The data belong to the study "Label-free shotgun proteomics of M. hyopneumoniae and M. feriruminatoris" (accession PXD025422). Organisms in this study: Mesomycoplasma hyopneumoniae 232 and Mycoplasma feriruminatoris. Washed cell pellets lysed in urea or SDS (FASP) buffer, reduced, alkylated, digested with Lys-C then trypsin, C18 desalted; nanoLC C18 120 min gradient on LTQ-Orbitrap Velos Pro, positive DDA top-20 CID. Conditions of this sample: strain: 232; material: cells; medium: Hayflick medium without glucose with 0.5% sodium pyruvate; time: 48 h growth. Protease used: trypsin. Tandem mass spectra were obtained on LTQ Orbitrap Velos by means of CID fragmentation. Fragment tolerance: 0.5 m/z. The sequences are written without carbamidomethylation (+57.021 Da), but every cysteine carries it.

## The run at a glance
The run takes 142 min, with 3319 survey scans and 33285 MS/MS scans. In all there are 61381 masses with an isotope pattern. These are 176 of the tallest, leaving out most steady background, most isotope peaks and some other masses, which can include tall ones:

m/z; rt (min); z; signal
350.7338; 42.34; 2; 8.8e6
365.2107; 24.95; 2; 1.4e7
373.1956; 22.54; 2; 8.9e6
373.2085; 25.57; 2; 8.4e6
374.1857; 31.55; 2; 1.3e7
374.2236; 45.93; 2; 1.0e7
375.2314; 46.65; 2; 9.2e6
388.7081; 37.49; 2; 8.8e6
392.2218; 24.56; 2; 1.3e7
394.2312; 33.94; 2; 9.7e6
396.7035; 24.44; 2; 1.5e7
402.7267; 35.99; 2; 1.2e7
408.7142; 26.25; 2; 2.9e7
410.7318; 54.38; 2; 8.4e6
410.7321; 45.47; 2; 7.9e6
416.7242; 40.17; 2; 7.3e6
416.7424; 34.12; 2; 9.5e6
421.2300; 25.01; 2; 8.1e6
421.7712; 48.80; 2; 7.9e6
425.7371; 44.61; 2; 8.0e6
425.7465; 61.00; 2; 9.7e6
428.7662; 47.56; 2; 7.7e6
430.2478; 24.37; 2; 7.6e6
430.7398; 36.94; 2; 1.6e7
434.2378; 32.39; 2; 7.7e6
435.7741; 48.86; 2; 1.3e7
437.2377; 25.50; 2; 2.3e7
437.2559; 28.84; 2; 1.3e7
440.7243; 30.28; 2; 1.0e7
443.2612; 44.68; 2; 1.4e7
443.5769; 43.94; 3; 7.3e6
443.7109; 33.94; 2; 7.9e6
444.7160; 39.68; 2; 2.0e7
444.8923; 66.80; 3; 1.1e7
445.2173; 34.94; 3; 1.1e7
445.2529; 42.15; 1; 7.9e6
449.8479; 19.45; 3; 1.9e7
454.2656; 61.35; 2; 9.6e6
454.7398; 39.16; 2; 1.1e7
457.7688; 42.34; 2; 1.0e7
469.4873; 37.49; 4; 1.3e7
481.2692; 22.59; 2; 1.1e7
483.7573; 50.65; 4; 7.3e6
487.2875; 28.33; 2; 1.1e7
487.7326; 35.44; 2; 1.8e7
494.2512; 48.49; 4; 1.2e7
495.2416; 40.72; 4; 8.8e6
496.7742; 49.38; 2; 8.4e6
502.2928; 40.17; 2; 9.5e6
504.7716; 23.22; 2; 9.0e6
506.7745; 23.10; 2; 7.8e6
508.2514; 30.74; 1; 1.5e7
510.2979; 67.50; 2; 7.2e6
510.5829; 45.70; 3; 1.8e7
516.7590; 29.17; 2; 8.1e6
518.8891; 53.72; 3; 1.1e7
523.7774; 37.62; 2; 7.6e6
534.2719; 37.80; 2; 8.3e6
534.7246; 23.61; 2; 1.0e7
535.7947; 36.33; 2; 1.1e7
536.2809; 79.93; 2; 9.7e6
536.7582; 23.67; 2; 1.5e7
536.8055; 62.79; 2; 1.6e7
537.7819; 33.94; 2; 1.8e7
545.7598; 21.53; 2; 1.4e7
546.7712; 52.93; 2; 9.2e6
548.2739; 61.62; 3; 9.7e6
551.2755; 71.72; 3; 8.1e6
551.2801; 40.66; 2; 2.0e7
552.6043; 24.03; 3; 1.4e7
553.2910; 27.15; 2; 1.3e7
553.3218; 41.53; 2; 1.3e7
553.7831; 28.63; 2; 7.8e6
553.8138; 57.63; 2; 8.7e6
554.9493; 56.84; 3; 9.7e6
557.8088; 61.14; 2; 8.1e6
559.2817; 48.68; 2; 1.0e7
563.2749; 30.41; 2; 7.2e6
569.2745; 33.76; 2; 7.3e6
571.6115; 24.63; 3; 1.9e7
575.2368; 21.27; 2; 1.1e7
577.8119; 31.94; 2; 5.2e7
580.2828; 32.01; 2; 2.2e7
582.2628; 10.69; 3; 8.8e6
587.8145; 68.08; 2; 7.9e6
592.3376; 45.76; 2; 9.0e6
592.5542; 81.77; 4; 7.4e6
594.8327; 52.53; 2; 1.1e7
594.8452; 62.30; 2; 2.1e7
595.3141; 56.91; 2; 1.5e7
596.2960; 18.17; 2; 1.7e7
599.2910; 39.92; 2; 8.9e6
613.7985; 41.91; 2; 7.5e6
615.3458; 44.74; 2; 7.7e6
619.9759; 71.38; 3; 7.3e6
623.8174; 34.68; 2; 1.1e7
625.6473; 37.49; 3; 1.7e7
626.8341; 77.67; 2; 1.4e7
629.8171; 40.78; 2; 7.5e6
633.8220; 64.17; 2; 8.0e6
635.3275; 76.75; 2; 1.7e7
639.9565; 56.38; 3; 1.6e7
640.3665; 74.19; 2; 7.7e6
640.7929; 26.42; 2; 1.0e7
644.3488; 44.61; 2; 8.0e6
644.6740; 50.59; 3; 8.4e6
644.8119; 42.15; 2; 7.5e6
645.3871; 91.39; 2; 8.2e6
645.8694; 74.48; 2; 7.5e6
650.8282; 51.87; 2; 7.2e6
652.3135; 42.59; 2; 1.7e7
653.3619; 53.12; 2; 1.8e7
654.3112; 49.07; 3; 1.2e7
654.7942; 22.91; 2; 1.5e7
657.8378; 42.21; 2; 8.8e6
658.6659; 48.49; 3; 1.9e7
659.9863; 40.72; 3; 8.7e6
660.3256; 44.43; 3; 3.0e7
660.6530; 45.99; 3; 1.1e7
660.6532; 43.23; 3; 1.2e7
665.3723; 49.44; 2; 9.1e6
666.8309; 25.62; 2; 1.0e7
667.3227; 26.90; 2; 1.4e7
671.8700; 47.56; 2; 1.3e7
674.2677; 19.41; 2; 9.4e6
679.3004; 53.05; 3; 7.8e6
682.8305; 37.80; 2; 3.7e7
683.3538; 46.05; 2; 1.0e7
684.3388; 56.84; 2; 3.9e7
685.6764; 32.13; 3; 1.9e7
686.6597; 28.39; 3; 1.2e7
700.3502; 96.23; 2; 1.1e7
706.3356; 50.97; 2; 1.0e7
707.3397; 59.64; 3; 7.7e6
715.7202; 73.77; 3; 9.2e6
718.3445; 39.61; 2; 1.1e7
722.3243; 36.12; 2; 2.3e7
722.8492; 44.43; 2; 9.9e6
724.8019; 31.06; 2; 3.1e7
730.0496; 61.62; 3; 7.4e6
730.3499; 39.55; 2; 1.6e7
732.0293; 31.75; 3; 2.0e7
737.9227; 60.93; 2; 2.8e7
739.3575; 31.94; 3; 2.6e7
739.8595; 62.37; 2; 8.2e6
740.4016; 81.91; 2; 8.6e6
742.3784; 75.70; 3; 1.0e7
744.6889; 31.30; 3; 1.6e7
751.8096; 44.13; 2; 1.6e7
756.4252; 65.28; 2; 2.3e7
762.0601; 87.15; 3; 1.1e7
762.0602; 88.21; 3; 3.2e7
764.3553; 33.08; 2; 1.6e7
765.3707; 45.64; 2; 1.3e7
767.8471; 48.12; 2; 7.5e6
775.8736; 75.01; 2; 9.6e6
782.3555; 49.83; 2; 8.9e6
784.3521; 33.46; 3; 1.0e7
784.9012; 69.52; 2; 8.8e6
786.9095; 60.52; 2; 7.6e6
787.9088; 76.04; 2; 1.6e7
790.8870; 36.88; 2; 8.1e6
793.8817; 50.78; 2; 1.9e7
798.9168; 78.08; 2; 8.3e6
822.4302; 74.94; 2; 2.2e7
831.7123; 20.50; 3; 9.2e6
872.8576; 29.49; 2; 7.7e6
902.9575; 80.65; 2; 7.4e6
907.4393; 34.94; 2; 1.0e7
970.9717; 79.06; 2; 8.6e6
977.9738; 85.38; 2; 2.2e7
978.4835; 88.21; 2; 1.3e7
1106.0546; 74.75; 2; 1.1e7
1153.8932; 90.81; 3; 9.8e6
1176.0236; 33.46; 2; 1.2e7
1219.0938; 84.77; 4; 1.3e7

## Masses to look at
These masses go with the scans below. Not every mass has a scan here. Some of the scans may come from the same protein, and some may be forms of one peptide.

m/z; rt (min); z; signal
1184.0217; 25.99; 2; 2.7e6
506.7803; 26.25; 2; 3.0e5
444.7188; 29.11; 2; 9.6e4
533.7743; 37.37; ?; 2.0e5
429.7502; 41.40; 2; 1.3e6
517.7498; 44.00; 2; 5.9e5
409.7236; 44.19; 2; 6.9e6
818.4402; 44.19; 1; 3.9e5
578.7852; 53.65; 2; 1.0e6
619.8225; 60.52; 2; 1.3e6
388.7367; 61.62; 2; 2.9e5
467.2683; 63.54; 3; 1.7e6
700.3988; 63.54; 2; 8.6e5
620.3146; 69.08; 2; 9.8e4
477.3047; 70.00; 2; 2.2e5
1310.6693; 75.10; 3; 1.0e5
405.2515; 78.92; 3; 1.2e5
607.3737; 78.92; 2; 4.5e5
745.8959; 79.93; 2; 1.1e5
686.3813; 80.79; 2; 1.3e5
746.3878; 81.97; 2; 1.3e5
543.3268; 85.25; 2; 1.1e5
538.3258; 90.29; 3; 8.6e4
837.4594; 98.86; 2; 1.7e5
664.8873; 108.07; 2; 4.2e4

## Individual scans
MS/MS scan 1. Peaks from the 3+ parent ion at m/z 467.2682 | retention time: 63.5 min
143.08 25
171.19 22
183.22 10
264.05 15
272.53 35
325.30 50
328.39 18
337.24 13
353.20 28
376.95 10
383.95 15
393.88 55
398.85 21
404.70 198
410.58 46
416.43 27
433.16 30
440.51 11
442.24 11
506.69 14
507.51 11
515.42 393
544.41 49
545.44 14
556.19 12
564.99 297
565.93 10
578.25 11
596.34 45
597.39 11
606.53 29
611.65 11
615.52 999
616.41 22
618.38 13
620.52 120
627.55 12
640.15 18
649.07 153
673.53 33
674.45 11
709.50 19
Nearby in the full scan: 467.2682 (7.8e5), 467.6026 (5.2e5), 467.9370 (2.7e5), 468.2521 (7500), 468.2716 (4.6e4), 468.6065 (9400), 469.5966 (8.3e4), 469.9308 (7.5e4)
Assigned peaks:
m/z 416.43: y3
m/z 544.41: y4
m/z 673.53: y5
m/z 393.88: y6^2
m/z 515.42: y8^2
m/z 564.99: y9^2
m/z 615.52: y10^2
m/z 171.19: b2
m/z 606.53: y10-H2O^2
m/z 404.70: y10-H2O^3
m/z 596.34: b6-H2O
m/z 545.44: y4 13C
m/z 597.39: b6-H2O 13C
m/z 674.45: y5 13C
Likeliest peptide: GLTVNELEQLRK (confident, 99%)

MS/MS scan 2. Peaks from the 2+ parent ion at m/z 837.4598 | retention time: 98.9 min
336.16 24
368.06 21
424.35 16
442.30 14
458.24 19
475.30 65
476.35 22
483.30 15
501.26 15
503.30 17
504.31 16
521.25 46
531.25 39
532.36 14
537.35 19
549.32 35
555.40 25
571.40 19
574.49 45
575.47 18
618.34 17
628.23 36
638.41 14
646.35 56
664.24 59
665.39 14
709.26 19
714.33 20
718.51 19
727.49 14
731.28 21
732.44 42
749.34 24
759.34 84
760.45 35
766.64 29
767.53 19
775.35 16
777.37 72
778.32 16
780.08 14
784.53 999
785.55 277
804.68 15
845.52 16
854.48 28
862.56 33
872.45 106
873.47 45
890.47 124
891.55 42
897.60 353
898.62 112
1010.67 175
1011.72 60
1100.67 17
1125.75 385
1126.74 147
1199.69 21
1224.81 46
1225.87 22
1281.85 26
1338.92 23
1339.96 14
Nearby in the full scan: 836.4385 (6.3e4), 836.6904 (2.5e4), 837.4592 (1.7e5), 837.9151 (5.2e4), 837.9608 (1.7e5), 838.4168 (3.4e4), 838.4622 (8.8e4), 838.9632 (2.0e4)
Assigned peaks:
m/z 475.30: y4
m/z 574.49: y5
m/z 784.53: y7
m/z 897.60: y8
m/z 1010.67: y9
m/z 1125.75: y10
m/z 1224.81: y11
m/z 1281.85: y12
m/z 1338.92: y13
m/z 336.16: b3
m/z 549.32: b6
m/z 664.24: b7
m/z 777.37: b8
m/z 890.47: b9
m/z 1199.69: b12
m/z 766.64: y7-H2O
m/z 531.25: b6-H2O
m/z 646.35: b7-H2O
m/z 759.34: b8-H2O
m/z 872.45: b9-H2O
m/z 521.25: a6
m/z 749.34: a8
m/z 862.56: a9
m/z 476.35: y4 13C
m/z 532.36: b6-H2O 13C
m/z 575.47: y5 13C
m/z 665.39: b7 13C
m/z 760.45: b8-H2O 13C
m/z 778.32: b8 13C
m/z 785.55: y7 13C
m/z 891.55: b9 13C
m/z 898.62: y8 13C
m/z 1011.72: y9 13C
m/z 1126.74: y10 13C
m/z 1225.87: y11 13C
m/z 1339.96: y13 13C
Likeliest peptide: YGDGGVDLLPIVNLTK (confident, 99%)

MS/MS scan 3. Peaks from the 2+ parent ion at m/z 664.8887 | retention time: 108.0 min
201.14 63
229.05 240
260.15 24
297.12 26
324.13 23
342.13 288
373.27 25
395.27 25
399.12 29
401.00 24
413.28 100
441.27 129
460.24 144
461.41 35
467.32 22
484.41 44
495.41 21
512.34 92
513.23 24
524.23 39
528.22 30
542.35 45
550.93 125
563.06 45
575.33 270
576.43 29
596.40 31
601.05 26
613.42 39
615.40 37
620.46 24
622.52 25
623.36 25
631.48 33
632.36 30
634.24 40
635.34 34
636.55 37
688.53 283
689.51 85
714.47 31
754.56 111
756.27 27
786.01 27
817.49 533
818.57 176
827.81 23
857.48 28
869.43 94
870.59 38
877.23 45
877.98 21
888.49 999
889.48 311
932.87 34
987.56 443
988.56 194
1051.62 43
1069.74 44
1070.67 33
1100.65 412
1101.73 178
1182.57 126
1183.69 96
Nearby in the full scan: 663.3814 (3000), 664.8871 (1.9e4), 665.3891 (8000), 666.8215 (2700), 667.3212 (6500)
Assigned peaks:
m/z 260.15: y2
m/z 373.27: y3
m/z 460.24: y4
m/z 575.33: y5
m/z 688.53: y6
m/z 817.49: y7
m/z 888.49: y8
m/z 987.56: y9
m/z 1100.65: y10
m/z 550.93: y10^2
m/z 615.40: y11^2
m/z 229.05: b2
m/z 342.13: b3
m/z 441.27: b4
m/z 512.34: b5
m/z 754.56: b7
m/z 869.43: b8
m/z 1182.57: b11
m/z 324.13: b3-H2O
m/z 1051.62: b10-H2O
m/z 201.14: a2
m/z 413.28: a4
m/z 461.41: y4 13C
m/z 513.23: b5 13C
m/z 576.43: y5 13C
m/z 689.51: y6 13C
m/z 818.57: y7 13C
m/z 870.59: b8 13C
m/z 889.48: y8 13C
m/z 988.56: y9 13C
m/z 1101.73: y10 13C
m/z 1183.69: b11 13C
Likeliest peptide: VEIVAEIDSLLK (confident, 99%)

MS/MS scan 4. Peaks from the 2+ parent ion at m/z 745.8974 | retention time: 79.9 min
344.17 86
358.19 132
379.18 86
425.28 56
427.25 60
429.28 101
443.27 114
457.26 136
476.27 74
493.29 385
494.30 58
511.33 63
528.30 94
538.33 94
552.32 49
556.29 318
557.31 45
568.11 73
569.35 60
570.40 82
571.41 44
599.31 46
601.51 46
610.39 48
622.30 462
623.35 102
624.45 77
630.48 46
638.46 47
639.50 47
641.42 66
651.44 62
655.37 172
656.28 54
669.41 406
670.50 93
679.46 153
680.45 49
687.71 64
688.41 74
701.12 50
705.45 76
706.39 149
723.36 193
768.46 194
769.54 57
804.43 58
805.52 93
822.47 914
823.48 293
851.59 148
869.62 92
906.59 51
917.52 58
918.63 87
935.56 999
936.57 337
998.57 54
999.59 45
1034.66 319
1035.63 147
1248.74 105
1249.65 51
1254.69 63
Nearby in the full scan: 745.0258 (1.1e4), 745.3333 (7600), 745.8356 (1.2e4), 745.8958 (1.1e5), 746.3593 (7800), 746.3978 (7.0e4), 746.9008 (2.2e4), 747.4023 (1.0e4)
Assigned peaks:
m/z 379.18: y3
m/z 493.29: y4
m/z 622.30: y5
m/z 723.36: y6
m/z 822.47: y7
m/z 935.56: y8
m/z 1034.66: y9
m/z 1248.74: y11
m/z 358.19: b3
m/z 457.26: b4
m/z 556.29: b5
m/z 669.41: b6
m/z 768.46: b7
m/z 869.62: b8
m/z 998.57: b9
m/z 476.27: y4-NH3
m/z 705.45: y6-H2O
m/z 706.39: y6-NH3
m/z 804.43: y7-H2O
m/z 917.52: y8-H2O
m/z 538.33: b5-H2O
m/z 651.44: b6-H2O
m/z 851.59: b8-H2O
m/z 429.28: a4
m/z 528.30: a5
m/z 641.42: a6
m/z 494.30: y4 13C
m/z 557.31: b5 13C
m/z 623.35: y5 13C
m/z 670.50: b6 13C
m/z 769.54: b7 13C
m/z 823.48: y7 13C
m/z 936.57: y8 13C
m/z 1035.63: y9 13C
m/z 1249.65: y11 13C
Likeliest peptide: IEDVVLVTENGFR (confident, 99%)

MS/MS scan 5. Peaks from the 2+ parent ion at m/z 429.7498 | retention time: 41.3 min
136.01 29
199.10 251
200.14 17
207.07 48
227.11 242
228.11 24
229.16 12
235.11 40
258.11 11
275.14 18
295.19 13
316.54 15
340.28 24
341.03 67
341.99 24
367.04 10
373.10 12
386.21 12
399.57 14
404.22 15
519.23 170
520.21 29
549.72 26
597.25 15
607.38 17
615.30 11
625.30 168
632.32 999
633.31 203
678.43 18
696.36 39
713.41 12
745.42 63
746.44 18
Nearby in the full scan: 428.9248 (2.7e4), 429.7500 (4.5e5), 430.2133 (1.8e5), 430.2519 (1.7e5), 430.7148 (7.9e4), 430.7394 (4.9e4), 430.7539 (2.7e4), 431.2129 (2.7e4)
Assigned peaks:
m/z 275.14: y2
m/z 404.22: y3
m/z 519.23: y4
m/z 632.32: y5
m/z 745.42: y6
m/z 227.11: b2
m/z 340.28: b3
m/z 199.10: a2
m/z 520.21: y4 13C
m/z 633.31: y5 13C
m/z 746.44: y6 13C
Likeliest peptide: LLIDEQK (confident, 99%)

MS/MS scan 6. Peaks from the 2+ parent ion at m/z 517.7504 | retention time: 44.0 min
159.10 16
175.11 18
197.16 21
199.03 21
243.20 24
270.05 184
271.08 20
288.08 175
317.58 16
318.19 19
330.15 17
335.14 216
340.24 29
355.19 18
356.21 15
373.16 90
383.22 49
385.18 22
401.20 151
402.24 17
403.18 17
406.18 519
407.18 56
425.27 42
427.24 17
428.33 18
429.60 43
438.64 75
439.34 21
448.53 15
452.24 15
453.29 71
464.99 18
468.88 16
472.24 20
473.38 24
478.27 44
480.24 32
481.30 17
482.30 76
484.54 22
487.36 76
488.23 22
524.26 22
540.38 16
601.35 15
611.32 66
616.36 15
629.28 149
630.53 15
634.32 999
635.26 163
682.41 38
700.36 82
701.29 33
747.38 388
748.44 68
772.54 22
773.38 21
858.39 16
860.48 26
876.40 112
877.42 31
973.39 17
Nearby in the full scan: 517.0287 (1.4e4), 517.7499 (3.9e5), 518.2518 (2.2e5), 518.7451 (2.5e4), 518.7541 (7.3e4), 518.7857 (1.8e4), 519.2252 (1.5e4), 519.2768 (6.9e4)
Assigned peaks:
m/z 175.11: y1
m/z 335.14: y2
m/z 406.18: y3
m/z 634.32: y5
m/z 747.38: y6
m/z 876.40: y7
m/z 482.30: y8^2
m/z 288.08: b3
m/z 401.20: b4
m/z 629.28: b6
m/z 700.36: b7
m/z 860.48: b8
m/z 270.05: b3-H2O
m/z 383.22: b4-H2O
m/z 611.32: b6-H2O
m/z 682.41: b7-H2O
m/z 373.16: a4
m/z 402.24: b4 13C
m/z 407.18: y3 13C
m/z 635.26: y5 13C
m/z 701.29: b7 13C
m/z 748.44: y6 13C
m/z 877.42: y7 13C
Likeliest peptide: ASEIDLACR (confident, 99%)

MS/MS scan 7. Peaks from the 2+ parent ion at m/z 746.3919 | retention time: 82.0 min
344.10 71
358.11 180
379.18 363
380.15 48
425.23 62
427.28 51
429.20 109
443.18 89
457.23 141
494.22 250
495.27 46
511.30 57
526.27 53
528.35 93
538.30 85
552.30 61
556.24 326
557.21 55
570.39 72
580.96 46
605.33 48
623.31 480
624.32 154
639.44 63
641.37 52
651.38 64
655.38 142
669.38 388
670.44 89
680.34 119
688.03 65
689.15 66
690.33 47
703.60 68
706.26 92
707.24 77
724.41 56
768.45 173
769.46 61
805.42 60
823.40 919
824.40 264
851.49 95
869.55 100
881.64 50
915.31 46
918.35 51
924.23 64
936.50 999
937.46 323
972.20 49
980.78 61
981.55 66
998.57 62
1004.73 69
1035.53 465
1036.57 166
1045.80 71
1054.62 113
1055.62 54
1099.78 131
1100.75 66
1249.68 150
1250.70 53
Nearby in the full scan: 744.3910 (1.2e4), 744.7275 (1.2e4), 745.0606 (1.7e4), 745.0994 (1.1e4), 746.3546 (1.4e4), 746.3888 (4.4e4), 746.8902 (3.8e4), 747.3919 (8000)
Compared with scan 4, the neutral mass is about 0.99 Da heavier. The peaks in common include that scan's b3, b4, b5, b6, b7, b8, b9 and y3.
Assigned peaks:
m/z 379.18: y3
m/z 494.22: y4
m/z 623.31: y5
m/z 724.41: y6
m/z 823.40: y7
m/z 936.50: y8
m/z 1035.53: y9
m/z 1249.68: y11
m/z 358.11: b3
m/z 457.23: b4
m/z 556.24: b5
m/z 669.38: b6
m/z 768.45: b7
m/z 869.55: b8
m/z 998.57: b9
m/z 605.33: y5-H2O
m/z 706.26: y6-H2O
m/z 805.42: y7-H2O
m/z 538.30: b5-H2O
m/z 651.38: b6-H2O
m/z 851.49: b8-H2O
m/z 429.20: a4
m/z 528.35: a5
m/z 641.37: a6
m/z 380.15: y3 13C
m/z 495.27: y4 13C
m/z 557.21: b5 13C
m/z 624.32: y5 13C
m/z 670.44: b6 13C
m/z 769.46: b7 13C
m/z 824.40: y7 13C
m/z 937.46: y8 13C
m/z 1036.57: y9 13C
m/z 1250.70: y11 13C
Likeliest peptide: IEDVVLVTEN(deam)GFR (fairly confident, 95%)

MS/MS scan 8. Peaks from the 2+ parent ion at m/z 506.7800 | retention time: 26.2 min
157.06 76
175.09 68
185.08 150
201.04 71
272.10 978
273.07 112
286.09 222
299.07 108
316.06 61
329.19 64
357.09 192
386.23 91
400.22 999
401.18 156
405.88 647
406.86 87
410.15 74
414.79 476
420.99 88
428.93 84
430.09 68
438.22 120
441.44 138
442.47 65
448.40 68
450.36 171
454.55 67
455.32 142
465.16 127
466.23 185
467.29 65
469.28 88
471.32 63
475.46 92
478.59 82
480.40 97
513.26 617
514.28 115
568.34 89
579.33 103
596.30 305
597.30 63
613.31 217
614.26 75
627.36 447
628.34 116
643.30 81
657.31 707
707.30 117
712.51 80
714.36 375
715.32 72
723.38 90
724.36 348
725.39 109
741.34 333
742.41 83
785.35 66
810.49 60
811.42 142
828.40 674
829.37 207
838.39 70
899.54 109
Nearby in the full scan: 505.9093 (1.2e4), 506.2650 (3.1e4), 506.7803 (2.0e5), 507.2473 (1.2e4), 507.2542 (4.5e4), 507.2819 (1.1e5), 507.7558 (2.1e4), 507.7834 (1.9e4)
Assigned peaks:
m/z 175.09: y1
m/z 272.10: y2
m/z 400.22: y3
m/z 513.26: y4
m/z 627.36: y5
m/z 714.36: y6
m/z 828.40: y7
m/z 414.79: y7^2
m/z 899.54: y8
m/z 450.36: y8^2
m/z 185.08: b2
m/z 299.07: b3
m/z 386.23: b4
m/z 613.31: b6
m/z 741.34: b7
m/z 838.39: b8
m/z 811.42: y7-NH3
m/z 596.30: b6-NH3
m/z 723.38: b7-H2O
m/z 724.36: b7-NH3
m/z 401.18: y3 13C
m/z 514.28: y4 13C
m/z 597.30: b6-NH3 13C
m/z 614.26: b6 13C
m/z 628.34: y5 13C
m/z 715.32: y6 13C
m/z 725.39: b7-NH3 13C
m/z 742.41: b7 13C
m/z 829.37: y7 13C
Likeliest peptide: LANSNIQPR (confident, 99%)

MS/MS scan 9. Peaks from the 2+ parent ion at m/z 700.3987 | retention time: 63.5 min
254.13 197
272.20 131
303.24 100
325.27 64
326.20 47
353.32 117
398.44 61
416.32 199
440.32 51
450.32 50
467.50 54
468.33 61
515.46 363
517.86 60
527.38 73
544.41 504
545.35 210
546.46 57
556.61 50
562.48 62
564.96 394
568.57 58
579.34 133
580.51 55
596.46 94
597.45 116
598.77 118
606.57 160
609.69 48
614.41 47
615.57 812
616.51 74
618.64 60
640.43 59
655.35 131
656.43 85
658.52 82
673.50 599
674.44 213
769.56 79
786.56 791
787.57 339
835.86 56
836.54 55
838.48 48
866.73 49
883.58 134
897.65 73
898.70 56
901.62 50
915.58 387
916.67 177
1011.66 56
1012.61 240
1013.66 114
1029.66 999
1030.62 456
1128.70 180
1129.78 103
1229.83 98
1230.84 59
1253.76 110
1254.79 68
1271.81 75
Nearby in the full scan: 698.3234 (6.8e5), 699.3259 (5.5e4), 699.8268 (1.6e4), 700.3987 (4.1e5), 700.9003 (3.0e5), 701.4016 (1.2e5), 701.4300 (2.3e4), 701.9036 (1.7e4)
The same neutral mass as scan 1, in a different charge state and at about the same time. Shared peaks include scan 1's y3, y4, y5, y8^2, y9^2 and y10^2.
Assigned peaks:
m/z 303.24: y2
m/z 416.32: y3
m/z 544.41: y4
m/z 673.50: y5
m/z 786.56: y6
m/z 915.58: y7
m/z 1029.66: y8
m/z 515.46: y8^2
m/z 1128.70: y9
m/z 564.96: y9^2
m/z 1229.83: y10
m/z 615.57: y10^2
m/z 272.20: b3
m/z 614.41: b6
m/z 1253.76: b11
m/z 527.38: y4-NH3
m/z 655.35: y5-H2O
m/z 769.56: y6-NH3
m/z 897.65: y7-H2O
m/z 1011.66: y8-H2O
m/z 1012.61: y8-NH3
m/z 606.57: y10-H2O^2
m/z 254.13: b3-H2O
m/z 353.32: b4-H2O
m/z 468.33: b5-NH3
m/z 596.46: b6-H2O
m/z 838.48: b8-H2O
m/z 545.35: y4 13C
m/z 674.44: y5 13C
m/z 787.57: y6 13C
m/z 916.67: y7 13C
m/z 1013.66: y8-NH3 13C
m/z 1030.62: y8 13C
m/z 1129.78: y9 13C
m/z 1230.84: y10 13C
m/z 1254.79: b11 13C
Likeliest peptide: GLTVNELEQLRK (confident, 99%)

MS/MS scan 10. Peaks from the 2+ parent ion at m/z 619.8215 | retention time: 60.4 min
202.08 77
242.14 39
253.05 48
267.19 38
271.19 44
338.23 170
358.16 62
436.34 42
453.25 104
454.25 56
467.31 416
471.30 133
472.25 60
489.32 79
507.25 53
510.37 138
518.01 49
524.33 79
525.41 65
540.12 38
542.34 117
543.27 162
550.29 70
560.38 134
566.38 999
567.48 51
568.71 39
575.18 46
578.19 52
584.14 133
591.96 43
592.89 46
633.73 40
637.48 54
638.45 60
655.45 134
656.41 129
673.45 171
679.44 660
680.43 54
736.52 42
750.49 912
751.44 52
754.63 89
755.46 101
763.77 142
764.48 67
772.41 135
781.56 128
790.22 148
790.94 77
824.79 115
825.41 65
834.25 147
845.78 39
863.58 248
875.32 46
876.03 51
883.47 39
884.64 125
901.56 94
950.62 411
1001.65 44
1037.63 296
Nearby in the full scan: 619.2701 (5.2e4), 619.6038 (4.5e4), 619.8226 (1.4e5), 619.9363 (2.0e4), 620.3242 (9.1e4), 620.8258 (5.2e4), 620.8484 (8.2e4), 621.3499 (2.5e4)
Assigned peaks:
m/z 338.23: y2
m/z 467.31: y3
m/z 566.38: y4
m/z 679.44: y5
m/z 750.49: y6
m/z 863.58: y7
m/z 950.62: y8
m/z 1037.63: y9
m/z 202.08: b2
m/z 489.32: b5
m/z 560.38: b6
m/z 673.45: b7
m/z 772.41: b8
m/z 901.56: b9
m/z 510.37: y9-H2O^2
m/z 271.19: b3-H2O
m/z 358.16: b4-H2O
m/z 471.30: b5-H2O
m/z 542.34: b6-H2O
m/z 543.27: b6-NH3
m/z 655.45: b7-H2O
m/z 755.46: b8-NH3
m/z 883.47: b9-H2O
m/z 567.48: y4 13C
m/z 680.43: y5 13C
m/z 751.44: y6 13C
Likeliest peptide: NSSSLAIVEYR (confident, 99%)

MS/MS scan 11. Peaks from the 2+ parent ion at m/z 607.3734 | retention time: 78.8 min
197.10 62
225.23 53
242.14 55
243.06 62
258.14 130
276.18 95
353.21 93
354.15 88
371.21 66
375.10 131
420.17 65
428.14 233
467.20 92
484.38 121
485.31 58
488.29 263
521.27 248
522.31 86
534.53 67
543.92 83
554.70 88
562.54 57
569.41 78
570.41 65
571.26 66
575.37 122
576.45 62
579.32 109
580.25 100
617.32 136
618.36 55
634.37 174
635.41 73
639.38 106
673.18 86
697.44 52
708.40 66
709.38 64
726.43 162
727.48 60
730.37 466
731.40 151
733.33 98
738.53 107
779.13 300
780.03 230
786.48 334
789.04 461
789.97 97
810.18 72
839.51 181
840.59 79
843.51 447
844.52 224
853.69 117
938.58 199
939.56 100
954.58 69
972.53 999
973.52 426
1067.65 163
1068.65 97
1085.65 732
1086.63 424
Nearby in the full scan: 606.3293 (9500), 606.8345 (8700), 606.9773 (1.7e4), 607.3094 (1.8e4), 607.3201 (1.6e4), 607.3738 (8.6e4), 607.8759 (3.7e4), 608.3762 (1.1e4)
Assigned peaks:
m/z 276.18: y2
m/z 375.10: y3
m/z 488.29: y4
m/z 617.32: y5
m/z 730.37: y6
m/z 843.51: y7
m/z 972.53: y8
m/z 1085.65: y9
m/z 242.14: b2
m/z 371.21: b3
m/z 484.38: b4
m/z 726.43: b6
m/z 839.51: b7
m/z 938.58: b8
m/z 1067.65: b9
m/z 258.14: y2-H2O
m/z 954.58: y8-H2O
m/z 225.23: b2-NH3
m/z 353.21: b3-H2O
m/z 467.20: b4-NH3
m/z 579.32: b5-H2O
m/z 708.40: b6-H2O
m/z 569.41: a5
m/z 618.36: y5 13C
m/z 727.48: b6 13C
m/z 731.40: y6 13C
m/z 840.59: b7 13C
m/z 844.52: y7 13C
m/z 939.56: b8 13C
m/z 973.52: y8 13C
m/z 1086.63: y9 13C
Likeliest peptide: KLEILEIVEK (confident, 99%)

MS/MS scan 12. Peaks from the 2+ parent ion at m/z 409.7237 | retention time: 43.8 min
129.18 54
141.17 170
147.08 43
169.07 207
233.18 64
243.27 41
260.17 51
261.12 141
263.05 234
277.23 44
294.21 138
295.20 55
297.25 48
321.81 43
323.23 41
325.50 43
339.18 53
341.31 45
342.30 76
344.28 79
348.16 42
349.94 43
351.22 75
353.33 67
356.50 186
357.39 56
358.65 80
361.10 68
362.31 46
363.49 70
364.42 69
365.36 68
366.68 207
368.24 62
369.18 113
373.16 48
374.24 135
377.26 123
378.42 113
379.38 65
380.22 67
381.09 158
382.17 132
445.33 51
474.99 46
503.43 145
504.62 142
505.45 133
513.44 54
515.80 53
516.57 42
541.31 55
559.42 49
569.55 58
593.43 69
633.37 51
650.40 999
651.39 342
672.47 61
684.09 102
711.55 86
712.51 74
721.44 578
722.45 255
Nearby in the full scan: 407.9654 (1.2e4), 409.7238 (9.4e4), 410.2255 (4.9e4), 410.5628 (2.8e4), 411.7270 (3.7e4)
Assigned peaks:
m/z 147.08: y1
m/z 260.17: y2
m/z 374.24: y3
m/z 503.43: y4
m/z 650.40: y5
m/z 721.44: y6
m/z 169.07: b2
m/z 445.33: b4
m/z 559.42: b5
m/z 672.47: b6
m/z 129.18: y1-H2O
m/z 633.37: y5-NH3
m/z 541.31: b5-H2O
m/z 141.17: a2
m/z 651.39: y5 13C
m/z 722.45: y6 13C
Likeliest peptide: PAFENLK (confident, 99%)

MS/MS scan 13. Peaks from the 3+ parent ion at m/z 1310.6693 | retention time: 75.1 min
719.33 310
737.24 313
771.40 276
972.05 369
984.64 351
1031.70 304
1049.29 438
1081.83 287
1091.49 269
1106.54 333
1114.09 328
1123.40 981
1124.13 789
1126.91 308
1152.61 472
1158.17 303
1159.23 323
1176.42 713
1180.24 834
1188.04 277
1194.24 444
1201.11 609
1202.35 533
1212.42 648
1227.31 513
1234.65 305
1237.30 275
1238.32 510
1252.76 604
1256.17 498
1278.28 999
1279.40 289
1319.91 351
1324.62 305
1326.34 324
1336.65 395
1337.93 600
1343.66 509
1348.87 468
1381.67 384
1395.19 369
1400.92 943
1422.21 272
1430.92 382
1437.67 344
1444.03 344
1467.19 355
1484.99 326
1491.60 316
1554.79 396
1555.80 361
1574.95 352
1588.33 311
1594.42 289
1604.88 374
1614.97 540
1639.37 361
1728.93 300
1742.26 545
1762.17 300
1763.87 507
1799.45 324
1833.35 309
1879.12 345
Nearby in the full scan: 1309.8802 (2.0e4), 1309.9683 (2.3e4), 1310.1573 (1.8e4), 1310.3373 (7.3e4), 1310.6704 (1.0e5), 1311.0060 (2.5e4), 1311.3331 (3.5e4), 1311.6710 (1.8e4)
Assigned peaks: none made
Likeliest peptide: no reliable match

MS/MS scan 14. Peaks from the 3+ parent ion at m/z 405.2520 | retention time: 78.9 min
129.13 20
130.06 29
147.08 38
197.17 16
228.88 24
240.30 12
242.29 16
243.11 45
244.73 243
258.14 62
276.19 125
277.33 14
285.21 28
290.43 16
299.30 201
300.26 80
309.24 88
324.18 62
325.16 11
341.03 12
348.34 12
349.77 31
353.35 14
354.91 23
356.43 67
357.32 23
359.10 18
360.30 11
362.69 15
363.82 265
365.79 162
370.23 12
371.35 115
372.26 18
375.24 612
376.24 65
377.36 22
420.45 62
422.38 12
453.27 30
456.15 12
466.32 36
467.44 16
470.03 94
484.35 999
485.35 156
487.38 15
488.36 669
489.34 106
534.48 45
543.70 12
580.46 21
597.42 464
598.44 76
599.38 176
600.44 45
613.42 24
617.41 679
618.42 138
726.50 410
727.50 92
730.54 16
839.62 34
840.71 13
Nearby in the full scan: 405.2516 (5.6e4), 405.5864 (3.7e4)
The same neutral mass as scan 11, in a different charge state and at about the same time. The peaks in common include that scan's b3, b4, b6, b7, y2, y3, y4 and y5.
Assigned peaks:
m/z 147.08: y1
m/z 276.19: y2
m/z 375.24: y3
m/z 488.36: y4
m/z 244.73: y4^2
m/z 617.41: y5
m/z 309.24: y5^2
m/z 365.79: y6^2
m/z 371.35: b3
m/z 484.35: b4
m/z 597.42: b5
m/z 299.30: b5^2
m/z 726.50: b6
m/z 363.82: b6^2
m/z 839.62: b7
m/z 420.45: b7^2
m/z 470.03: b8^2
m/z 129.13: y1-H2O
m/z 258.14: y2-H2O
m/z 599.38: y5-H2O
m/z 466.32: b4-H2O
m/z 580.46: b5-NH3
m/z 372.26: b3 13C
m/z 376.24: y3 13C
m/z 467.44: b4-H2O 13C
m/z 485.35: b4 13C
m/z 489.34: y4 13C
m/z 598.44: b5 13C
m/z 600.44: y5-H2O 13C
m/z 618.42: y5 13C
m/z 727.50: b6 13C
m/z 840.71: b7 13C
Likeliest peptide: KLEILEIVEK (confident, 99%)

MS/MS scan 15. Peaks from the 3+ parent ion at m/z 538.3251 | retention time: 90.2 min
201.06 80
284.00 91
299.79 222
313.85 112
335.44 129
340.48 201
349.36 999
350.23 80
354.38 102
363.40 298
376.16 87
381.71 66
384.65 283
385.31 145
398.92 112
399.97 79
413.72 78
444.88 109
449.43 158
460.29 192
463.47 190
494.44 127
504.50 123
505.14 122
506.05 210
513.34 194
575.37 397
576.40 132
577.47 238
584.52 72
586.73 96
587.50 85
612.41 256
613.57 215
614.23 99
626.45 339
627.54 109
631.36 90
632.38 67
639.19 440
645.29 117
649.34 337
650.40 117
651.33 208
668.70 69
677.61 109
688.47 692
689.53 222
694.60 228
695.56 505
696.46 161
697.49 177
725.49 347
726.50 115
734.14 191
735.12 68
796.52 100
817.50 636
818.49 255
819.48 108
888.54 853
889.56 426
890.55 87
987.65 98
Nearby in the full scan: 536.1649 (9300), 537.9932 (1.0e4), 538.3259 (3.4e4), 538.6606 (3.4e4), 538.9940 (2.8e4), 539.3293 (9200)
Compared with scan 3, the neutral mass is about 284.19 Da heavier. Shared peaks include that scan's y4, y5, y6, y7, y8 and y9. Shifted by that mass: that scan's b2 to 513.34 (b4 here), b3 to 626.45 (b5 here), b4 to 725.49 (b6 here), b5 to 796.52 (b7 here).
Assigned peaks:
m/z 460.29: y4
m/z 575.37: y5
m/z 688.47: y6
m/z 817.50: y7
m/z 888.54: y8
m/z 444.88: y8^2
m/z 987.65: y9
m/z 494.44: y9^2
m/z 513.34: b4
m/z 626.45: b5
m/z 313.85: b5^2
m/z 725.49: b6
m/z 363.40: b6^2
m/z 796.52: b7
m/z 398.92: b7^2
m/z 463.47: b8^2
m/z 577.47: b10^2
m/z 677.61: b12^2
m/z 734.14: b13^2
m/z 668.70: b12-H2O^2
m/z 697.49: a6
m/z 576.40: y5 13C
m/z 627.54: b5 13C
m/z 689.53: y6 13C
m/z 726.50: b6 13C
m/z 818.49: y7 13C
m/z 889.56: y8 13C
Likeliest peptide: RKVEIVAEIDSLLK (confident, 99%)

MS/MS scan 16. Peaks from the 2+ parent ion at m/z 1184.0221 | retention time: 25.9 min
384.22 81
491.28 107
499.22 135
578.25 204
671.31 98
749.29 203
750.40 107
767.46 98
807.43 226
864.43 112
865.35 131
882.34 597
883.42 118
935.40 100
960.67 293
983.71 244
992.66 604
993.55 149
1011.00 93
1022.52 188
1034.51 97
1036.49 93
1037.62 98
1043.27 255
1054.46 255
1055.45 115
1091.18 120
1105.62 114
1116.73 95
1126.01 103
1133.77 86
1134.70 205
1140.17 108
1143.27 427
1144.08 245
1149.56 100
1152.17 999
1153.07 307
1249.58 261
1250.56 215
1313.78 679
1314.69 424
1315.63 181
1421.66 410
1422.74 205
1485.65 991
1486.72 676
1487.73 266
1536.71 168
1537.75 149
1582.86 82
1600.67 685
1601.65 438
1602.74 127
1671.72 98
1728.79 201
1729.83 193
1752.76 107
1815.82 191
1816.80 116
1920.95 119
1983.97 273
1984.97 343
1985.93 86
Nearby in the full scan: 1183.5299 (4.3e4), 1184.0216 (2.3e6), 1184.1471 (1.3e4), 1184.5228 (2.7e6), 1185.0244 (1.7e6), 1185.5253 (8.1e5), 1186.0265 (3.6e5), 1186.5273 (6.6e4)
Assigned peaks: none made
Likeliest peptide: none found

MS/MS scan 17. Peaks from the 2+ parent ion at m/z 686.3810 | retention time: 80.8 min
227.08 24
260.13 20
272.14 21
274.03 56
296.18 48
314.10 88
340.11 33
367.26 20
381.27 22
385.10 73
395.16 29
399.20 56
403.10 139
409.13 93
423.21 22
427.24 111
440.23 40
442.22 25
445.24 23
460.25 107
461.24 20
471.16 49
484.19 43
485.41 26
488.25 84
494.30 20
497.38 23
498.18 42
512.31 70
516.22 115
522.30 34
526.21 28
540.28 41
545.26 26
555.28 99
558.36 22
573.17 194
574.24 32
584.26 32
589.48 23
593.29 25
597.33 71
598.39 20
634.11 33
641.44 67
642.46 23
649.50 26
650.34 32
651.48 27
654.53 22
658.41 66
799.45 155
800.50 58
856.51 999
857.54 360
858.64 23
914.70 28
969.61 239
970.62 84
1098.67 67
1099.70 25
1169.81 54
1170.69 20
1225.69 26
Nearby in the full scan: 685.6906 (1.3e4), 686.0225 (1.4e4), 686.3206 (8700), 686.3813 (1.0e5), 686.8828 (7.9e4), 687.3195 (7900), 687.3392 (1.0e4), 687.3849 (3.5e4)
Assigned peaks:
m/z 260.13: y2
m/z 460.25: y4
m/z 799.45: y7
m/z 856.51: y8
m/z 969.61: y9
m/z 1098.67: y10
m/z 274.03: b3
m/z 403.10: b4
m/z 516.22: b5
m/z 573.17: b6
m/z 1225.69: b12
m/z 442.22: y4-H2O
m/z 385.10: b4-H2O
m/z 498.18: b5-H2O
m/z 555.28: b6-H2O
m/z 488.25: a5
m/z 545.26: a6
m/z 461.24: y4 13C
m/z 574.24: b6 13C
m/z 800.50: y7 13C
m/z 857.54: y8 13C
m/z 970.62: y9 13C
m/z 1099.70: y10 13C
Likeliest peptide: MAAEIGIPESIIK (confident, 98%)

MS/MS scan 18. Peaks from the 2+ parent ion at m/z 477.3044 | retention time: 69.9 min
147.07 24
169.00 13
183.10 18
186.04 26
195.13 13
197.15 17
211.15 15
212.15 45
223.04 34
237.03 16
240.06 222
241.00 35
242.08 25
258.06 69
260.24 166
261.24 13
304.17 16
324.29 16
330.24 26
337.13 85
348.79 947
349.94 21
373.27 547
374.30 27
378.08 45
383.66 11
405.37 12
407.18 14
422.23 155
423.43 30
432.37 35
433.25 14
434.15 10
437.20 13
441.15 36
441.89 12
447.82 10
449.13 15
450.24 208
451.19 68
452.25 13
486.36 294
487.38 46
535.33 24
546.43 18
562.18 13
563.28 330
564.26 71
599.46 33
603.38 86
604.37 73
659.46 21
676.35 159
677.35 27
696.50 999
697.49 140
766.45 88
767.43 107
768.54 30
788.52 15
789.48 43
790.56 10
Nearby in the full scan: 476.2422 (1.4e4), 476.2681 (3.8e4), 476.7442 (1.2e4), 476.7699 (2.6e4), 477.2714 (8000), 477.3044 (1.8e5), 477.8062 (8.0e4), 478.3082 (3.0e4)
Assigned peaks:
m/z 147.07: y1
m/z 260.24: y2
m/z 373.27: y3
m/z 486.36: y4
m/z 599.46: y5
m/z 696.50: y6
m/z 348.79: y6^2
m/z 258.06: b2
m/z 240.06: b2-H2O
m/z 337.13: b3-H2O
m/z 450.24: b4-H2O
m/z 563.28: b5-H2O
m/z 676.35: b6-H2O
m/z 789.48: b7-H2O
m/z 374.30: y3 13C
m/z 487.38: y4 13C
m/z 697.49: y6 13C
Likeliest peptide: EQPLLILK (confident, 98%)

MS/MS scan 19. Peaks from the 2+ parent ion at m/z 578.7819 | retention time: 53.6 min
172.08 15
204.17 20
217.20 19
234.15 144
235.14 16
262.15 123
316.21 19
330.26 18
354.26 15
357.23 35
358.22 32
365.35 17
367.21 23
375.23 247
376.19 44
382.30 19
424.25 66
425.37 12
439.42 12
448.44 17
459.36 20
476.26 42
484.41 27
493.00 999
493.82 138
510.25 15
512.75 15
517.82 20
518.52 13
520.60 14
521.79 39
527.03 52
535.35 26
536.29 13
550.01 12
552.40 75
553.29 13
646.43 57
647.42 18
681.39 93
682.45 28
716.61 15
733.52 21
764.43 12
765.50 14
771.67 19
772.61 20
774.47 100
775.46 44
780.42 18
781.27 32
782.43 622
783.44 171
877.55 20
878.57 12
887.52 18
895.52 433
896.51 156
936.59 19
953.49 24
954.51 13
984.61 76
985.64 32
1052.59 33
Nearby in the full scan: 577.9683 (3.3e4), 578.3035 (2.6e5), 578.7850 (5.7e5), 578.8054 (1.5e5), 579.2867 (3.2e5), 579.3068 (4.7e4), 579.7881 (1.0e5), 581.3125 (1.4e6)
Assigned peaks:
m/z 204.17: y2
m/z 367.21: y3
m/z 424.25: y4
m/z 552.40: y5
m/z 681.39: y6
m/z 782.43: y7
m/z 895.52: y8
m/z 521.79: y9^2
m/z 262.15: b2
m/z 375.23: b3
m/z 476.26: b4
m/z 733.52: b6
m/z 953.49: b8
m/z 535.35: y5-NH3
m/z 357.23: b3-H2O
m/z 234.15: a2
m/z 376.19: b3 13C
m/z 425.37: y4 13C
m/z 536.29: y5-NH3 13C
m/z 553.29: y5 13C
m/z 682.45: y6 13C
m/z 783.44: y7 13C
m/z 896.51: y8 13C
m/z 954.51: b8 13C
Likeliest peptide: NFITEQGYGK (fairly confident, 90%)

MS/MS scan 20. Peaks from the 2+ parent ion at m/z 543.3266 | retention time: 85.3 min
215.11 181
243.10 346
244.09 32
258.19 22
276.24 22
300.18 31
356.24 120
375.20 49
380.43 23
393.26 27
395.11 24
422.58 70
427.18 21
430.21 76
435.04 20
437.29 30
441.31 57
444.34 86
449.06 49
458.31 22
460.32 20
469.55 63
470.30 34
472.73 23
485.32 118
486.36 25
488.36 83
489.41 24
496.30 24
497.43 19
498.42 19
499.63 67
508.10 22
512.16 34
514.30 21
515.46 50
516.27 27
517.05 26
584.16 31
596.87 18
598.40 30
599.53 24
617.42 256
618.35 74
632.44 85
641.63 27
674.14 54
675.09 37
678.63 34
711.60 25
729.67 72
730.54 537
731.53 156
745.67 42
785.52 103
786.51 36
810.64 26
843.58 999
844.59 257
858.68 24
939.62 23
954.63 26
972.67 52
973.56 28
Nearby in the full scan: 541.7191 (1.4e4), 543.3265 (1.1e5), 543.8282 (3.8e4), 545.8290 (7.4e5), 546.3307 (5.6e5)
Against scan 11, this peptide measures about 128.09 Da lighter. Shared peaks include that scan's y2, y3, y4, y5, y6, y7 and y8. Shifted by that mass: scan 11's b3 to 243.10 (b2 here), b4 to 356.24 (b3 here), b6 to 598.40 (b5 here), b7 to 711.60 (b6 here), b8 to 810.64 (b7 here).
Assigned peaks:
m/z 276.24: y2
m/z 375.20: y3
m/z 488.36: y4
m/z 617.42: y5
m/z 730.54: y6
m/z 843.58: y7
m/z 972.67: y8
m/z 243.10: b2
m/z 356.24: b3
m/z 598.40: b5
m/z 711.60: b6
m/z 810.64: b7
m/z 939.62: b8
m/z 258.19: y2-H2O
m/z 954.63: y8-H2O
m/z 215.11: a2
m/z 489.41: y4 13C
m/z 618.35: y5 13C
m/z 731.53: y6 13C
m/z 844.59: y7 13C
m/z 973.56: y8 13C
Likeliest peptide: LEILEIVEK (confident, 99%)

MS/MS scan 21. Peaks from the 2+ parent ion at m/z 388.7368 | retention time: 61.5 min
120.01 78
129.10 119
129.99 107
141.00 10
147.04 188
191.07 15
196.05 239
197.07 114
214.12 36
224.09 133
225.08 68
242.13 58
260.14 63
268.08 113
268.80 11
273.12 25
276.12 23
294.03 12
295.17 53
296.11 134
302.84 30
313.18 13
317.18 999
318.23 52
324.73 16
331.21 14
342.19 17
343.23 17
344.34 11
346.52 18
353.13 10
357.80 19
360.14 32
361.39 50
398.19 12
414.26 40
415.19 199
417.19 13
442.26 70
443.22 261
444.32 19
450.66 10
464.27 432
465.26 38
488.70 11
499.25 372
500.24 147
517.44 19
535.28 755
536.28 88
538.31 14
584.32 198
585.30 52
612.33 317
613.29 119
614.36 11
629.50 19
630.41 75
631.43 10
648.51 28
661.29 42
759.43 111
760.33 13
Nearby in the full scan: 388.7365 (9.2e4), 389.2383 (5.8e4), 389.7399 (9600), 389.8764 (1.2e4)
Assigned peaks:
m/z 147.04: y1
m/z 260.14: y2
m/z 317.18: y3
m/z 464.27: y4
m/z 535.28: y5
m/z 268.08: y5^2
m/z 648.51: y6
m/z 630.41: b6
m/z 129.10: y1-H2O
m/z 224.09: b2-H2O
m/z 295.17: b3-H2O
m/z 296.11: b3-NH3
m/z 442.26: b4-H2O
m/z 443.22: b4-NH3
m/z 499.25: b5-H2O
m/z 612.33: b6-H2O
m/z 214.12: a2
m/z 120.01: Imm-F
m/z 444.32: b4-NH3 13C
m/z 465.26: y4 13C
m/z 536.28: y5 13C
Likeliest peptide: QLAFGLK (confident, 99%)

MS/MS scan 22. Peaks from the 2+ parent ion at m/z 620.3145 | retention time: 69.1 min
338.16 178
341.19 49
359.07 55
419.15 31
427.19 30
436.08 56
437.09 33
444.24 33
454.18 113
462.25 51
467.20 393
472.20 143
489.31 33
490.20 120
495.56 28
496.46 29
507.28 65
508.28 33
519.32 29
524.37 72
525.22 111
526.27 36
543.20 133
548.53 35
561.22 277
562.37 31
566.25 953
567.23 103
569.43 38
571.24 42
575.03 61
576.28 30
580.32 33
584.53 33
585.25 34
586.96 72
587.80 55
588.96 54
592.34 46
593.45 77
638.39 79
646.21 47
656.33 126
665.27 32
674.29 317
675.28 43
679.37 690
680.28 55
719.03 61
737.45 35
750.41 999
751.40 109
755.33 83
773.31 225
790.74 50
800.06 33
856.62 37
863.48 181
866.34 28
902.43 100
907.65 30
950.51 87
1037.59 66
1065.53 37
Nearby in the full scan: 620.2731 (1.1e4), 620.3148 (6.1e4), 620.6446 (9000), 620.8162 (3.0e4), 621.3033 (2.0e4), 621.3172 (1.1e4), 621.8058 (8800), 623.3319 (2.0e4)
Relative to scan 10, this peptide measures about 0.99 Da heavier. Recurring here: that scan's y2, y3, y4, y5, y6, y7, y8 and y9.
Assigned peaks:
m/z 338.16: y2
m/z 467.20: y3
m/z 566.25: y4
m/z 679.37: y5
m/z 750.41: y6
m/z 863.48: y7
m/z 950.51: y8
m/z 1037.59: y9
m/z 490.20: b5
m/z 561.22: b6
m/z 674.29: b7
m/z 773.31: b8
m/z 902.43: b9
m/z 1065.53: b10
m/z 359.07: b4-H2O
m/z 472.20: b5-H2O
m/z 543.20: b6-H2O
m/z 656.33: b7-H2O
m/z 755.33: b8-H2O
m/z 562.37: b6 13C
m/z 567.23: y4 13C
m/z 675.28: b7 13C
m/z 680.28: y5 13C
m/z 751.40: y6 13C
Likeliest peptide: N(deam)SSSLAIVEYR (confident, 99%)

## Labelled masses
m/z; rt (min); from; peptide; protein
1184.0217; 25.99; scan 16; unassigned; -
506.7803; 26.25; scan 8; LANSNIQPR; nadE
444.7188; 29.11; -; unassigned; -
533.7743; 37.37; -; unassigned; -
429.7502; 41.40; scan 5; LLIDEQK; rplJ
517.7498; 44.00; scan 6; ASEIDLACR; pepP
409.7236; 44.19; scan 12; PAFENLK; nadE
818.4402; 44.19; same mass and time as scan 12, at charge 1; PAFENLK; nadE
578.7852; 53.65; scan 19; NFITEQGYGK; pepP
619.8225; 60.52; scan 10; NSSSLAIVEYR; rplJ
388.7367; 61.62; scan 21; QLAFGLK; rplJ
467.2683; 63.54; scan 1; GLTVNELEQLRK; rplJ
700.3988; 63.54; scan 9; GLTVNELEQLRK; rplJ
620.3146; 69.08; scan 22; N(deam)SSSLAIVEYR; rplJ
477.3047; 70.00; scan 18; EQPLLILK; rplJ
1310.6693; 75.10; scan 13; unassigned; -
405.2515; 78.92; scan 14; KLEILEIVEK; pepP
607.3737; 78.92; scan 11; KLEILEIVEK; pepP
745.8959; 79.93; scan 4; IEDVVLVTENGFR; pepP
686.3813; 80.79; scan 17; MAAEIGIPESIIK; nadE
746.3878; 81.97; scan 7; IEDVVLVTEN(deam)GFR; pepP
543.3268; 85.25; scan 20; LEILEIVEK; pepP
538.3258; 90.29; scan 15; RKVEIVAEIDSLLK; rplJ
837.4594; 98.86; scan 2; YGDGGVDLLPIVNLTK; nadE
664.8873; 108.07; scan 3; VEIVAEIDSLLK; rplJ

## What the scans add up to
- Scans 1, 3, 5, 9, 10, 15, 18, 21 and 22: 7 peptides of Large ribosomal subunit protein uL10 (rplJ, Q5ZZR9, Mesomycoplasma hyopneumoniae). These scans cover residues 25-61, 120-127 and 167-180 of its 183 residues.
- Scans 2, 8, 12 and 17: 4 peptides of NH(3)-dependent NAD(+) synthetase (nadE, Q600I4, Mesomycoplasma hyopneumoniae). These scans cover residues 90-96, 105-113, 147-162 and 168-180 of its 246 residues.
- Scans 4, 6, 7, 11, 14, 19 and 20: 5 peptides of Xaa-pro aminopeptidase (pepP, Q5ZZM7, Mesomycoplasma hyopneumoniae). These scans cover residues 232-241, 256-274 and 324-336 of its 345 residues.